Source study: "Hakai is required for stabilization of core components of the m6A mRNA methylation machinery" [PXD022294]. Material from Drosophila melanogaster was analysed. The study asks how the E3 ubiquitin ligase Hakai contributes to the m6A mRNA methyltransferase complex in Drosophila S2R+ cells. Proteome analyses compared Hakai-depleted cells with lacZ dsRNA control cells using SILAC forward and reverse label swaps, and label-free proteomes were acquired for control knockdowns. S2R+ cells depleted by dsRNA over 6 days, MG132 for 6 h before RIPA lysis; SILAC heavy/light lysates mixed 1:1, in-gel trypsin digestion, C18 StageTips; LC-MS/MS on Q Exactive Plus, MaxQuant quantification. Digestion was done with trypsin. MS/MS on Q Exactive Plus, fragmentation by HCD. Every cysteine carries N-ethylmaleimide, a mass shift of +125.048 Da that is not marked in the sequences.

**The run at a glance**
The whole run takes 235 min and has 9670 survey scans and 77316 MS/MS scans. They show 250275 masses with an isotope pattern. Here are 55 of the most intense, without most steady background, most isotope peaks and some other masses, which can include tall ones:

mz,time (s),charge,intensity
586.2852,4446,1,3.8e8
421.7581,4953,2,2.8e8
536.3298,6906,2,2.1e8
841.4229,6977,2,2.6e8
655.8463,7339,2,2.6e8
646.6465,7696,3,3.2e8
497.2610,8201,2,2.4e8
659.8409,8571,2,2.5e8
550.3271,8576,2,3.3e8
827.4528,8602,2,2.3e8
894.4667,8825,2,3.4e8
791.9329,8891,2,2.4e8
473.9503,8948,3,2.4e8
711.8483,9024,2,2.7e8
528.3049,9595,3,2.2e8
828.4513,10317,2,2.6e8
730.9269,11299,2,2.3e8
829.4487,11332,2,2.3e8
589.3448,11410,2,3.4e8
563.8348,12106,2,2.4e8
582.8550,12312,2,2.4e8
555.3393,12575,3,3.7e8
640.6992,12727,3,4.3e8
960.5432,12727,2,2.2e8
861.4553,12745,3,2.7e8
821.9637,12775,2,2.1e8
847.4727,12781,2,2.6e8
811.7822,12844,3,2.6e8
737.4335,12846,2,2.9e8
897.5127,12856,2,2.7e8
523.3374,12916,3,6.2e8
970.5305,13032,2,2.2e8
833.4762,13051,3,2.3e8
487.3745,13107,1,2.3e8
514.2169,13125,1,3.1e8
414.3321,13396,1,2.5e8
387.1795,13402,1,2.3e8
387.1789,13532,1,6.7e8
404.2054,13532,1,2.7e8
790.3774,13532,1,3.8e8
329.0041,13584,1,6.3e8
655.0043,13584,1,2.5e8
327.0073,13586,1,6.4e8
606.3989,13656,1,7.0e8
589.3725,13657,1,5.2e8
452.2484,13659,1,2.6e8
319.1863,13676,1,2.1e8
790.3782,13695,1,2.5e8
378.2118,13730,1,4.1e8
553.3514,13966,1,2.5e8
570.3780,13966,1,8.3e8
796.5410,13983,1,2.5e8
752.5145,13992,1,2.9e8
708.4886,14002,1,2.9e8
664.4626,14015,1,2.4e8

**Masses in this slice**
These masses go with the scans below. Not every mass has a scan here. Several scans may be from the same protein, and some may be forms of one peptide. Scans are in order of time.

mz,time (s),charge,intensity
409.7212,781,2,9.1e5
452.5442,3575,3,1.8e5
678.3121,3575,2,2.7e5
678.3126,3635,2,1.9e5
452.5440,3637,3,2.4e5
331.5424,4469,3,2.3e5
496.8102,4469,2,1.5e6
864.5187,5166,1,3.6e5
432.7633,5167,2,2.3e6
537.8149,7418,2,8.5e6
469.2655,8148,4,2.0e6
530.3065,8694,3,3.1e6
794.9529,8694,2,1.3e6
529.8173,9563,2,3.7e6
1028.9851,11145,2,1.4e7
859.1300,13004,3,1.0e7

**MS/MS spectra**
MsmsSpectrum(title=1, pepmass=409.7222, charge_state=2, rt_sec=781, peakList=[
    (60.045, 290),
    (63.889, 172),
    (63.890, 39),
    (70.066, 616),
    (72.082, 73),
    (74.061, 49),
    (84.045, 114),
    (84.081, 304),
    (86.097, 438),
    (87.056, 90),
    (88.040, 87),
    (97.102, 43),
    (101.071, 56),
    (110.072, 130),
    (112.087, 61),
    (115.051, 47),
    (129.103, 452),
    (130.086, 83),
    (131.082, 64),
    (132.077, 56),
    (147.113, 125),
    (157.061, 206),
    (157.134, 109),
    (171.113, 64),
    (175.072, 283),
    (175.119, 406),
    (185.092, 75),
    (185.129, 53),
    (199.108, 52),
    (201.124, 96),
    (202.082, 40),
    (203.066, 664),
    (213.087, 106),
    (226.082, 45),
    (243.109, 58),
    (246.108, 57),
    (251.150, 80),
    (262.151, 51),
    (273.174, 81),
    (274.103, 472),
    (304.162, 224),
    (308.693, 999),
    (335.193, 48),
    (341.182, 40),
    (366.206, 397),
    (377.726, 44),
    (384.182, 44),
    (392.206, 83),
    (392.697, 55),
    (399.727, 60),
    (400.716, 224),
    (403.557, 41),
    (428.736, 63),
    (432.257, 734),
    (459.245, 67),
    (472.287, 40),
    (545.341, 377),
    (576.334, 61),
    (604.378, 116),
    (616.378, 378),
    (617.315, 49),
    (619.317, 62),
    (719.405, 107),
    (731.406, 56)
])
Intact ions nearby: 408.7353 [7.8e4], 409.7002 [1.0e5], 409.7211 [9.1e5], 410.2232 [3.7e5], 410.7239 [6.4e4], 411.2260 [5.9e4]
Best hit: SDALKER
Probability correct: 99%
Source protein: Dynein heavy chain, cytoplasmic (Dhc64C, P37276)
Interpreted peaks: 60.045 a1; 84.045 E-18 immonium; 84.081 K-17 immonium; 86.097 L/I immonium; 88.040 D immonium; 112.087 R-17 immonium; 157.134 int(AL-28); 175.072 a2; 175.119 y1; 185.129 int(AL); 203.066 b2; 246.108 a3; 273.174 y4(2+); 274.103 b3; 304.162 y2; 308.693 y5(2+); 366.206 y6(2+); 400.716 precursor-18(2+); 432.257 y3; 545.341 y4; 616.378 y5; 731.406 y6

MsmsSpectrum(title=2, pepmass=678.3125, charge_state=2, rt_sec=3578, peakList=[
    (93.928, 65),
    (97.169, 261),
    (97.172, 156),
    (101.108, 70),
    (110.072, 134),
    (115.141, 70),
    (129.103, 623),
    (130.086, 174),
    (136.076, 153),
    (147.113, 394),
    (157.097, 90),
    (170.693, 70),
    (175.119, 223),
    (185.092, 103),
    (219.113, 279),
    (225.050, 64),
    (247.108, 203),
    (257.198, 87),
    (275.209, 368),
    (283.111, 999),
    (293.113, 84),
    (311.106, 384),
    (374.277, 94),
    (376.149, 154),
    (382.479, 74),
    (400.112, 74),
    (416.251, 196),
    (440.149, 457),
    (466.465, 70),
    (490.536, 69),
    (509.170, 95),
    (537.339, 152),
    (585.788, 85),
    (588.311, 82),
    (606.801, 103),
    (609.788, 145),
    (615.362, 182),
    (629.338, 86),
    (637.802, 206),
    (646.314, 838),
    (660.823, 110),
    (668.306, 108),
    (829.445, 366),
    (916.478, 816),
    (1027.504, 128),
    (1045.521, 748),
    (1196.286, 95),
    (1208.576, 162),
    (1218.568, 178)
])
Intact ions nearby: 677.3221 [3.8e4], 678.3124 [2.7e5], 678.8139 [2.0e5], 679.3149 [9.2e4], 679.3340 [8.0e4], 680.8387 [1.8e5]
Best hit: M[Oxidation]YESYEYVKK
Probability correct: 99%
Source protein: Dynein heavy chain, cytoplasmic (Dhc64C, P37276)
Interpreted peaks: 101.108 K immonium; 129.103 y1-18; 130.086 y1-17; 136.076 Y immonium; 147.113 y1; 247.108 b2-64; 257.198 y2-18; 275.209 y2; 283.111 a2; 293.113 int(YE); 311.106 b2; 374.277 y3; 376.149 b3-64; 440.149 b3; 509.170 b4-18; 537.339 y4; 646.314 precursor-64(2+); 829.445 y6; 916.478 y7; 1027.504 y8-18; 1045.521 y8; 1208.576 y9

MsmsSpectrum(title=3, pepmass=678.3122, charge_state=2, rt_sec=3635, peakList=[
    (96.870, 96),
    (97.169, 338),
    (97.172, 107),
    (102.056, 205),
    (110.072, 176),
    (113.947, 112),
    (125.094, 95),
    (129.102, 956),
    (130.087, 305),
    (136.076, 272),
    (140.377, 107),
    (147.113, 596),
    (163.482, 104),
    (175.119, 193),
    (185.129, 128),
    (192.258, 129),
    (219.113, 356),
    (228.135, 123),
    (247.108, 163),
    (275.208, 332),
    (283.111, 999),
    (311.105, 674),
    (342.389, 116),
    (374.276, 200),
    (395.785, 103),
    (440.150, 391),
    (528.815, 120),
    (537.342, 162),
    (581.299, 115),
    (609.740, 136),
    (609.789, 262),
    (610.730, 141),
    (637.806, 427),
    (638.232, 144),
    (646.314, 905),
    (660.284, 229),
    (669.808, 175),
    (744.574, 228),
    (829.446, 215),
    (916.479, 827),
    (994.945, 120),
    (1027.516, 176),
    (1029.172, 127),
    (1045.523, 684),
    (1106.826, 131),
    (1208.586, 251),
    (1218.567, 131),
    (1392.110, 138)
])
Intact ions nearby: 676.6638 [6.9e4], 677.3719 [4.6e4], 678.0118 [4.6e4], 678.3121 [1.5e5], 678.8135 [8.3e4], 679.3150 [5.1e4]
The same precursor as scan 2. The peaks in common include that scan's y1, y2, y3, y4, y6, y7, y8 and y9.
Best hit: M[Oxidation]YESYEYVKK
Probability correct: 99%
Source protein: Dynein heavy chain, cytoplasmic (Dhc64C, P37276)
Interpreted peaks: 102.056 E immonium; 129.102 y1-18; 130.087 y1-17; 136.076 Y immonium; 147.113 y1; 247.108 b2-64; 275.208 y2; 283.111 a2; 311.105 b2; 374.276 y3; 440.150 b3; 537.342 y4; 646.314 precursor-64(2+); 829.446 y6; 916.479 y7; 1027.516 y8-18; 1045.523 y8; 1208.586 y9

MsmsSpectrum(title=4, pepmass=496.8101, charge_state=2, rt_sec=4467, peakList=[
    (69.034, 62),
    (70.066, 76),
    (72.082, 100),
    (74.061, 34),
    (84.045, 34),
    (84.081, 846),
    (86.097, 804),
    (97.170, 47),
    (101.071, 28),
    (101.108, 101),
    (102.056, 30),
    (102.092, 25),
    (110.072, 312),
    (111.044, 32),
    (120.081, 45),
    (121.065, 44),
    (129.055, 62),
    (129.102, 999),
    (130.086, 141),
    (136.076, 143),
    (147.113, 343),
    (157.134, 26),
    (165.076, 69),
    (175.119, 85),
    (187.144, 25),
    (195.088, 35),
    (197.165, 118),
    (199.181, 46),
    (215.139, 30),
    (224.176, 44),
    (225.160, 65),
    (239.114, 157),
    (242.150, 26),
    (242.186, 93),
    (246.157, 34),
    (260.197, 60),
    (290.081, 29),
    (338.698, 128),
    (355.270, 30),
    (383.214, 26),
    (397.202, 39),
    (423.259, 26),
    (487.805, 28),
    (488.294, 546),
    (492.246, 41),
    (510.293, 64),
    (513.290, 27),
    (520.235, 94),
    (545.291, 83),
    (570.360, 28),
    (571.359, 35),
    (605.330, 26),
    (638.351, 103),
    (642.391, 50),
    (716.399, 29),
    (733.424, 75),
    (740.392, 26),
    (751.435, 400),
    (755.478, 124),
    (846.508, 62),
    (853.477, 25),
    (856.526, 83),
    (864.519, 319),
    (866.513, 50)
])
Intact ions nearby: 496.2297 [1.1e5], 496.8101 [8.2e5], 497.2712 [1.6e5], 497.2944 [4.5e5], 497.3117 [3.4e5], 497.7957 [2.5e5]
Best hit: KLIQSYIK
Probability correct: 99%
Source protein: Dynein heavy chain, cytoplasmic (Dhc64C, P37276)
Interpreted peaks: 84.045 Q-17 immonium; 84.081 K-17 immonium; 86.097 L/I immonium; 101.071 Q immonium; 101.108 a1; 129.102 y1-18; 130.086 y1-17; 136.076 Y immonium; 147.113 y1; 224.176 b2-18; 225.160 b2-17; 242.150 int(IQ); 242.186 b2; 260.197 y2; 355.270 b3; 423.259 y3; 487.805 precursor-18(2+); 488.294 precursor-17(2+); 492.246 int(IQSY); 510.293 y4; 570.360 b5; 638.351 y5; 716.399 b6-17; 733.424 b6; 751.435 y6; 846.508 b7; 864.519 y7
Probable co-eluting peptide: HTLALVPSR, 2+, precursor 497.30. Ions: 175.119 y1; 239.114 b2; 571.359 y5; 642.391 y6; 755.478 y7; 856.526 y8

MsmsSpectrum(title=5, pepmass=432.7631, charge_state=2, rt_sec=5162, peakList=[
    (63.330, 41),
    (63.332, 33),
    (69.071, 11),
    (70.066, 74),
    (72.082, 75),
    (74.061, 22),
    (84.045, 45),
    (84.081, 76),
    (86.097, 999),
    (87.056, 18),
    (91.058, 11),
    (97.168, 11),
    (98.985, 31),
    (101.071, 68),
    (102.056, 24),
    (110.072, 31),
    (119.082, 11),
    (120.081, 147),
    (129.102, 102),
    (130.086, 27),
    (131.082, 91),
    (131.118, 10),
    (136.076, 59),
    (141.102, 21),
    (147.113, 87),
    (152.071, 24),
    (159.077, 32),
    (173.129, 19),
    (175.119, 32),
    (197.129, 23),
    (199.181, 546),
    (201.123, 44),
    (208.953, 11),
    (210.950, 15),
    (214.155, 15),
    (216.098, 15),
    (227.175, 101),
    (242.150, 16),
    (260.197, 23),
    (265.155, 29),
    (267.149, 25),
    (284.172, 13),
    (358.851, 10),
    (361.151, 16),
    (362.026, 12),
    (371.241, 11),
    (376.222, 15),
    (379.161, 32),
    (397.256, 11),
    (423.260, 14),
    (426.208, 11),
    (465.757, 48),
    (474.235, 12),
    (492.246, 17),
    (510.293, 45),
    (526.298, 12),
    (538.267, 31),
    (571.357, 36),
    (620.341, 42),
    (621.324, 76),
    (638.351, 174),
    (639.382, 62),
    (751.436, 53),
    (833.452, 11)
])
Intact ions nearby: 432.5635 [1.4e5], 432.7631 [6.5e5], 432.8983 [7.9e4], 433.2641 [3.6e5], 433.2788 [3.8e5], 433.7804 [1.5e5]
Against scan 4, the neutral mass is about 128.09 Da lighter. Shared peaks include scan 4's y1, y2, y3, y4, y5 and y6. Shifted by that mass: that scan's b3 to 227.175 (b2 here).
Best hit: LIQSYIK
Probability correct: 99%
Source protein: Dynein heavy chain, cytoplasmic (Dhc64C, P37276)
Interpreted peaks: 84.045 Q-17 immonium; 84.081 K-17 immonium; 86.097 L/I immonium; 101.071 Q immonium; 129.102 y1-18; 130.086 y1-17; 136.076 Y immonium; 147.113 y1; 199.181 a2; 214.155 int(IQ-28); 216.098 int(QS); 227.175 b2; 242.150 int(IQ); 260.197 y2; 361.151 int(QSY-18); 376.222 y6(2+); 379.161 int(QSY); 423.260 y3; 492.246 int(IQSY); 510.293 y4; 620.341 y5-18; 621.324 y5-17; 638.351 y5; 751.436 y6

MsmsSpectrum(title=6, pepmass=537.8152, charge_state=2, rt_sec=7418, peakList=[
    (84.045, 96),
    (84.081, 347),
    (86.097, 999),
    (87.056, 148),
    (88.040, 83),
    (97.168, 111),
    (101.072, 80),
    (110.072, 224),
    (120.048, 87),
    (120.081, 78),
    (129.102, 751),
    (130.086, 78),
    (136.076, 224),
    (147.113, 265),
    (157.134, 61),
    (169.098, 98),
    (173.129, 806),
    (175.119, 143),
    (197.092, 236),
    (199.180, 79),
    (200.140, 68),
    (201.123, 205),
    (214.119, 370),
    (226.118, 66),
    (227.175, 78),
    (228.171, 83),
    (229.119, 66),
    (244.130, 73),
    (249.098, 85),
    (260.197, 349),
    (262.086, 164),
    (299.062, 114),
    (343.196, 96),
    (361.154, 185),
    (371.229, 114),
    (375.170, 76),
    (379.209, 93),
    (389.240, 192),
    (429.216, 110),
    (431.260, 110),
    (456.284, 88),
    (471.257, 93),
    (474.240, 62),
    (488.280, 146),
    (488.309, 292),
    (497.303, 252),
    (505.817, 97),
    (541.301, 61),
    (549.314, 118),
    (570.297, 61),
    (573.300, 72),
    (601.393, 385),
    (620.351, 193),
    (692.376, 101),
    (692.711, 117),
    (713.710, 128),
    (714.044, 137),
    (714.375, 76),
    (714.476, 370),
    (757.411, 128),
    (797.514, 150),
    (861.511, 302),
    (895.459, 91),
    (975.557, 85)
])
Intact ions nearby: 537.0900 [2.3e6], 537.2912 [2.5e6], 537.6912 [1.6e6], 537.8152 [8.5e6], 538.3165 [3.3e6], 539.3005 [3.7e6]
Best hit: VNM[Oxidation]LIVELK
Probability correct: 99%
Source protein: Dynein heavy chain, cytoplasmic (Dhc64C, P37276)
Interpreted peaks: 84.045 E-18 immonium; 84.081 K-17 immonium; 86.097 L/I immonium; 87.056 N immonium; 129.102 y1-18; 130.086 y1-17; 147.113 y1; 197.092 b2-17; 199.180 int(LI-28); 201.123 int(VE-28); 214.119 b2; 227.175 int(LI); 229.119 int(VE); 260.197 y2; 262.086 int(NM[Oxidation]); 361.154 b3; 371.229 y3-18; 375.170 int(NM[Oxidation]L); 389.240 y3; 431.260 y7(2+); 456.284 y8-64(2+); 474.240 b4; 488.280 y8(2+); 488.309 y4; 505.817 precursor-64(2+); 570.297 b5-17; 601.393 y5; 714.476 y6; 797.514 y7-64; 861.511 y7; 975.557 y8

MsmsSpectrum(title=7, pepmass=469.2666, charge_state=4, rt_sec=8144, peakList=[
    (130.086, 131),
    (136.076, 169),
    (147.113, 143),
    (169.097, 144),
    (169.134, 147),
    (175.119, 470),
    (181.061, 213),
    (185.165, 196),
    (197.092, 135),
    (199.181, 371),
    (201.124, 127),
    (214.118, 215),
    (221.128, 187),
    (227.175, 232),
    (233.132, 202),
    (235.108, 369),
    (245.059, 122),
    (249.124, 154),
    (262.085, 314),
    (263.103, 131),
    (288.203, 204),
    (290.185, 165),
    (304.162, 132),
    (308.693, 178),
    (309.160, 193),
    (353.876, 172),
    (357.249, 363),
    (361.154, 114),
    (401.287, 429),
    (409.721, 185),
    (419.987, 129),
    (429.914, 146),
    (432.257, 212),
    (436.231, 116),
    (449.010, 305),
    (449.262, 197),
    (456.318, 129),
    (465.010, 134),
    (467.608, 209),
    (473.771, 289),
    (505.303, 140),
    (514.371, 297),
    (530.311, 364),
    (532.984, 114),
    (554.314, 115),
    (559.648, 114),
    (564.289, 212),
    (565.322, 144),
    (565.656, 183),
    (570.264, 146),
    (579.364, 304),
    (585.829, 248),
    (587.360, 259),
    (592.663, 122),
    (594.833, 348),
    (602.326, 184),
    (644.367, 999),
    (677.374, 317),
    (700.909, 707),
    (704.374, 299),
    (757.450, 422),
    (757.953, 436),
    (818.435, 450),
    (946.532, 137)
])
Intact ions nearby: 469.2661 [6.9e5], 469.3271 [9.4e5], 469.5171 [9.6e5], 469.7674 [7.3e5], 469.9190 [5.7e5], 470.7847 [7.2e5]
Relative to scan 6, the neutral mass is about 799.42 Da heavier. Recurring here: scan 6's b2 and b3. Shifted by that mass: scan 6's y1 to 946.532 (y8 here).
Best hit: VNM[Oxidation]LIVELKSDALKER
Probability correct: 99%
Source protein: Dynein heavy chain, cytoplasmic (Dhc64C, P37276)
Interpreted peaks: 175.119 y1; 197.092 b2-17; 199.181 int(LI-28); 214.118 b2; 227.175 int(LI); 262.085 int(NM[Oxidation]); 304.162 y2; 308.693 y5(2+); 353.876 y9(3+); 361.154 b3; 409.721 y7(2+); 429.914 y11(3+); 432.257 y3; 465.010 precursor-17(4+); 467.608 y12(3+); 473.771 y8(2+); 505.303 y13(3+); 530.311 y9(2+); 554.314 y14(3+); 585.829 y10-18(2+); 594.833 y10(2+); 644.367 y11(2+); 700.909 y12(2+); 757.450 y13(2+); 757.953 y13(2+) isotope; 818.435 y7; 946.532 y8

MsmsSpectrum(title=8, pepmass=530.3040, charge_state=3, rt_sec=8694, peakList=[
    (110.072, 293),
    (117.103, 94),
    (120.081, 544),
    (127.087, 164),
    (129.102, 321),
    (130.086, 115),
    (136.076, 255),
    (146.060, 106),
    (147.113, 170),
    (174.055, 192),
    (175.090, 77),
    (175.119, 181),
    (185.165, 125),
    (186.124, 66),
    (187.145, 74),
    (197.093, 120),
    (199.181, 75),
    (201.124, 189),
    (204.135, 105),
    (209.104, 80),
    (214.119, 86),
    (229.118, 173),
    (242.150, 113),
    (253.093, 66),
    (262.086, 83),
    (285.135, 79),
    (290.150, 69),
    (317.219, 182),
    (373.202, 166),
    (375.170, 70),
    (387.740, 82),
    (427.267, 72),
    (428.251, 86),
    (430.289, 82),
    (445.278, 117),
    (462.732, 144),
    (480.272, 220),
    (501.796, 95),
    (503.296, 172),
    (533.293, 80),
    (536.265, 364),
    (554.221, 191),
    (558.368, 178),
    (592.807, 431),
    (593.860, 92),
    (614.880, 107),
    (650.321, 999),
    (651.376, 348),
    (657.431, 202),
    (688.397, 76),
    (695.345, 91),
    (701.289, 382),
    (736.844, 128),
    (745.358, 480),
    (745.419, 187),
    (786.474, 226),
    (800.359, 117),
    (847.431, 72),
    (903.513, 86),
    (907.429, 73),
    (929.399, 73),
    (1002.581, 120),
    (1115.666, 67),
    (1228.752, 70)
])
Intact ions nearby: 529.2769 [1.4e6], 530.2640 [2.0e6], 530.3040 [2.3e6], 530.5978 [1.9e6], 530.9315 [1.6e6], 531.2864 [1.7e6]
Compared with scan 7, the neutral mass is about 285.15 Da lighter. Shared peaks include that scan's b2. Moved by the same mass, divided by the ion's charge: scan 7's y3 to 147.113 (y1 here), y7 to 533.293 (y5 here), y9(2+) to 387.740 (y7(2+) here), y11(2+) to 501.796 (y9(2+) here), y13(2+) to 614.880 (y11(2+) here).
Best hit: VNM[Oxidation]LIVELKSDALK
Probability correct: 99%
Source protein: Dynein heavy chain, cytoplasmic (Dhc64C, P37276)
Interpreted peaks: 129.102 y1-18; 130.086 y1-17; 147.113 y1; 186.124 a2; 197.093 b2-17; 214.119 b2; 387.740 y7(2+); 428.251 y4-18; 501.796 y9(2+); 533.293 y5; 614.880 y11(2+); 688.397 y12(2+); 745.419 y13(2+); 903.513 y8; 1002.581 y9; 1115.666 y10; 1228.752 y11
Probable co-eluting peptide: AHDTEFVEVIQLGK, 3+, precursor 529.28. Ions: 204.135 y2; 209.104 b2; 317.219 y3; 445.278 y4; 554.221 b5; 657.431 y6; 701.289 b6; 786.474 y7; 800.359 b7; 929.399 b8

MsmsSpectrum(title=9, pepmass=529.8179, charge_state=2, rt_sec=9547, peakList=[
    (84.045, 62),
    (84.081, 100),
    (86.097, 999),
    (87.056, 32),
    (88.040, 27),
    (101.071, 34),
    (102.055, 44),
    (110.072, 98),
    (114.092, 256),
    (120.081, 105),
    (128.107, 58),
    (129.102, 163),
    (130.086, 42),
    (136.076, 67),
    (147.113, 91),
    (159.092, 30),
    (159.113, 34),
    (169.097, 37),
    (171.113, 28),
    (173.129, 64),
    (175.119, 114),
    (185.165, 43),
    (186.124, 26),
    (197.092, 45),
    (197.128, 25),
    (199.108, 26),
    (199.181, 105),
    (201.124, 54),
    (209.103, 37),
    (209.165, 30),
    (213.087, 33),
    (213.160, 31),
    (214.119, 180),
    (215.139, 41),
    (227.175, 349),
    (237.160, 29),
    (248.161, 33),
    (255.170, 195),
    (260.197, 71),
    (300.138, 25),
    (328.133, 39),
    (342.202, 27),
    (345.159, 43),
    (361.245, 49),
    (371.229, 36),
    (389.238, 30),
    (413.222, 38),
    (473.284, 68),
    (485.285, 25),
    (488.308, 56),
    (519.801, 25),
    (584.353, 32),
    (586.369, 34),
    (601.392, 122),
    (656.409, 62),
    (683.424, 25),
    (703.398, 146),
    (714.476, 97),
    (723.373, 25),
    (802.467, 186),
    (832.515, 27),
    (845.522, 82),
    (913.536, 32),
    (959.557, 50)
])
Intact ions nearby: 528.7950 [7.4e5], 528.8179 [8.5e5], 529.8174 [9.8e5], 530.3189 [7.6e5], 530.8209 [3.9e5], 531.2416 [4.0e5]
Against scan 6, this peptide measures about 15.99 Da lighter. The peaks in common include that scan's b2, y1, y2, y3, y4, y5 and y6. Moved by the same mass: that scan's b3 to 345.159, y7 to 845.522, y8 to 959.557.
Best hit: VNMLIVELK
Probability correct: 99%
Source protein: Dynein heavy chain, cytoplasmic (Dhc64C, P37276)
Interpreted peaks: 84.045 E-18 immonium; 84.081 K-17 immonium; 86.097 L/I immonium; 87.056 N immonium; 102.055 E immonium; 129.102 y1-18; 130.086 y1-17; 147.113 y1; 186.124 a2; 197.092 b2-17; 214.119 b2; 260.197 y2; 328.133 b3-17; 342.202 int(IVE); 345.159 b3; 371.229 y3-18; 389.238 y3; 488.308 y4; 601.392 y5; 714.476 y6; 845.522 y7; 959.557 y8

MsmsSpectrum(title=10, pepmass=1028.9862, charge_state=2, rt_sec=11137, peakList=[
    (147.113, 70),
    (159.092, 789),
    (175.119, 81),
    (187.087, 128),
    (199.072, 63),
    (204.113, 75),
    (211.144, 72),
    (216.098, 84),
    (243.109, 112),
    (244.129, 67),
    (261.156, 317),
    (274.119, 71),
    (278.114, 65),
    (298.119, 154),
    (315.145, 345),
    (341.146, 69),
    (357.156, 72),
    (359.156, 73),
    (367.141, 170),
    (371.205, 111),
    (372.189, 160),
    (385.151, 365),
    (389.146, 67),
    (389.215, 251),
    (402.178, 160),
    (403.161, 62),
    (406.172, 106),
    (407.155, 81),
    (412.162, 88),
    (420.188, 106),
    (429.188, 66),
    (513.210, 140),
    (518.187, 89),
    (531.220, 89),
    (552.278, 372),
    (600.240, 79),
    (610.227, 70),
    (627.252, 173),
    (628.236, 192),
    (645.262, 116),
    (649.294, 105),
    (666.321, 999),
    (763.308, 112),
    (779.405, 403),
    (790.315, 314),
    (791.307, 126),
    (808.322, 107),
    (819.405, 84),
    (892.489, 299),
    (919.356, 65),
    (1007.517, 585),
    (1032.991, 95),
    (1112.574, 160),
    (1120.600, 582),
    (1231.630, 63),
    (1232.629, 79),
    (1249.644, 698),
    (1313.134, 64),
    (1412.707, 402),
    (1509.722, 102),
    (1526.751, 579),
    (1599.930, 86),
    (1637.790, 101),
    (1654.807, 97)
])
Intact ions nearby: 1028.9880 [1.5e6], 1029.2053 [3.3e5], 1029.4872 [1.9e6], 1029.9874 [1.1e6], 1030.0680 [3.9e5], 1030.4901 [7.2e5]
Best hit: ESWQNYELDLINYQNK
Probability correct: 99%
Source protein: Dynein heavy chain, cytoplasmic (Dhc64C, P37276)
Interpreted peaks: 147.113 y1; 159.092 W immonium; 199.072 b2-18; 243.109 int(QN); 244.129 y2-17; 261.156 y2; 274.119 int(SW); 278.114 int(NY); 315.145 int(WQ); 371.205 y3-18; 372.189 y3-17; 385.151 b3-18; 389.146 int(NYE-18); 389.215 y3; 402.178 int(SWQ); 403.161 b3; 406.172 int(QNY); 407.155 int(NYE); 429.188 int(WQN); 513.210 b4-18; 531.220 b4; 552.278 y4; 627.252 b5-18; 628.236 b5-17; 645.262 b5; 649.294 y5-17; 666.321 y5; 779.405 y6; 790.315 b6-18; 791.307 b6-17; 808.322 b6; 892.489 y7; 919.356 b7-18; 1007.517 y8; 1120.600 y9; 1231.630 y10-18; 1232.629 y10-18 isotope; 1249.644 y10; 1412.707 y11; 1509.722 y12-17; 1526.751 y12; 1637.790 y13-17; 1654.807 y13

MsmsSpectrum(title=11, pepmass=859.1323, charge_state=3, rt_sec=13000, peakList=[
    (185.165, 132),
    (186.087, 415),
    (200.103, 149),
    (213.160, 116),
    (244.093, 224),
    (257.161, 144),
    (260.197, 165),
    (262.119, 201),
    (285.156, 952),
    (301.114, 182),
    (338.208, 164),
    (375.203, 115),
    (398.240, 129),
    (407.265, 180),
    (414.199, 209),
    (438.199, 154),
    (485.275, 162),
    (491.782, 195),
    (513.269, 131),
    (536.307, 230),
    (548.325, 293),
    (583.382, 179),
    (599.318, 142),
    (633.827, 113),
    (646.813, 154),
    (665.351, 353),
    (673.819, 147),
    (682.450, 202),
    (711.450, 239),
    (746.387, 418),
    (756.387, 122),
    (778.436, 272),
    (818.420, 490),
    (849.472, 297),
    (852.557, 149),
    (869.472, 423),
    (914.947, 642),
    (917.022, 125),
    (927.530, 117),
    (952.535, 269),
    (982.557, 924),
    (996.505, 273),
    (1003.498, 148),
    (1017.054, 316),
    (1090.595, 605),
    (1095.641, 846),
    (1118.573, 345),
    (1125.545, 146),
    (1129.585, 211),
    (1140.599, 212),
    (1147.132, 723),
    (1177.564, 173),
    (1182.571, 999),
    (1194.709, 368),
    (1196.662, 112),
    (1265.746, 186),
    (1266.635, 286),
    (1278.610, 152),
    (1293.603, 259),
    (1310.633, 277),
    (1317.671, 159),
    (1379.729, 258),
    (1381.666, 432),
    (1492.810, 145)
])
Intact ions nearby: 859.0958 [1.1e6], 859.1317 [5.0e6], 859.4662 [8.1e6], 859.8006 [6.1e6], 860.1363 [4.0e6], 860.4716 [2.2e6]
Best hit: NEGIVKDIILVAQGEM[Oxidation]ALEEFLK
Probability correct: 90%
Source protein: Dynein heavy chain, cytoplasmic (Dhc64C, P37276)
Interpreted peaks: 185.165 int(IV-28); 186.087 int(QG); 200.103 int(AQ); 213.160 int(IV); 244.093 b2; 260.197 y2; 301.114 b3; 407.265 y3; 414.199 b4; 485.275 a5; 491.782 b9(2+); 513.269 b5; 536.307 y4; 548.325 b10(2+); 646.813 y11-18(2+); 665.351 y5; 756.387 b7; 778.436 y6; 849.472 y7; 869.472 b8; 982.557 b9; 996.505 y8; 1095.641 b10; 1118.573 y10-64; 1125.545 y9; 1182.571 y10; 1194.709 b11; 1265.746 b12; 1293.603 y11-17; 1310.633 y11; 1317.671 y12-64; 1381.666 y12

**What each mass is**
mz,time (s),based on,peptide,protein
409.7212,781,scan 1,SDALKER,Dhc64C
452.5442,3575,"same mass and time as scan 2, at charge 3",M[Oxidation]YESYEYVKK,Dhc64C
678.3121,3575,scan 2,M[Oxidation]YESYEYVKK,Dhc64C
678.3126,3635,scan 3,M[Oxidation]YESYEYVKK,Dhc64C
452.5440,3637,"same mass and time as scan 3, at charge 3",M[Oxidation]YESYEYVKK,Dhc64C
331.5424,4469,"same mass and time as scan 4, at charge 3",KLIQSYIK,Dhc64C
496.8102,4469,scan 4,KLIQSYIK,Dhc64C
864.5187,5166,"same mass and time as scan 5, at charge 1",LIQSYIK,Dhc64C
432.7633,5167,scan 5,LIQSYIK,Dhc64C
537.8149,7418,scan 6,VNM[Oxidation]LIVELK,Dhc64C
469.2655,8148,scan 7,VNM[Oxidation]LIVELKSDALKER,Dhc64C
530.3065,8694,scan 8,VNM[Oxidation]LIVELKSDALK,Dhc64C
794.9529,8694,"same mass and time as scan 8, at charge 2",VNM[Oxidation]LIVELKSDALK,Dhc64C
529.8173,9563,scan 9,VNMLIVELK,Dhc64C
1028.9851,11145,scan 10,ESWQNYELDLINYQNK,Dhc64C
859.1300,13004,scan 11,NEGIVKDIILVAQGEM[Oxidation]ALEEFLK,Dhc64C

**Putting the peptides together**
- Scans 1, 2, 3, 4, 5, 6, 7, 8, 9, 10 and 11: 9 peptides of Dynein heavy chain, cytoplasmic (Dhc64C, P37276). These scans cover residues 1369-1401, 1432-1454 and 1458-1473 of its 4639 residues.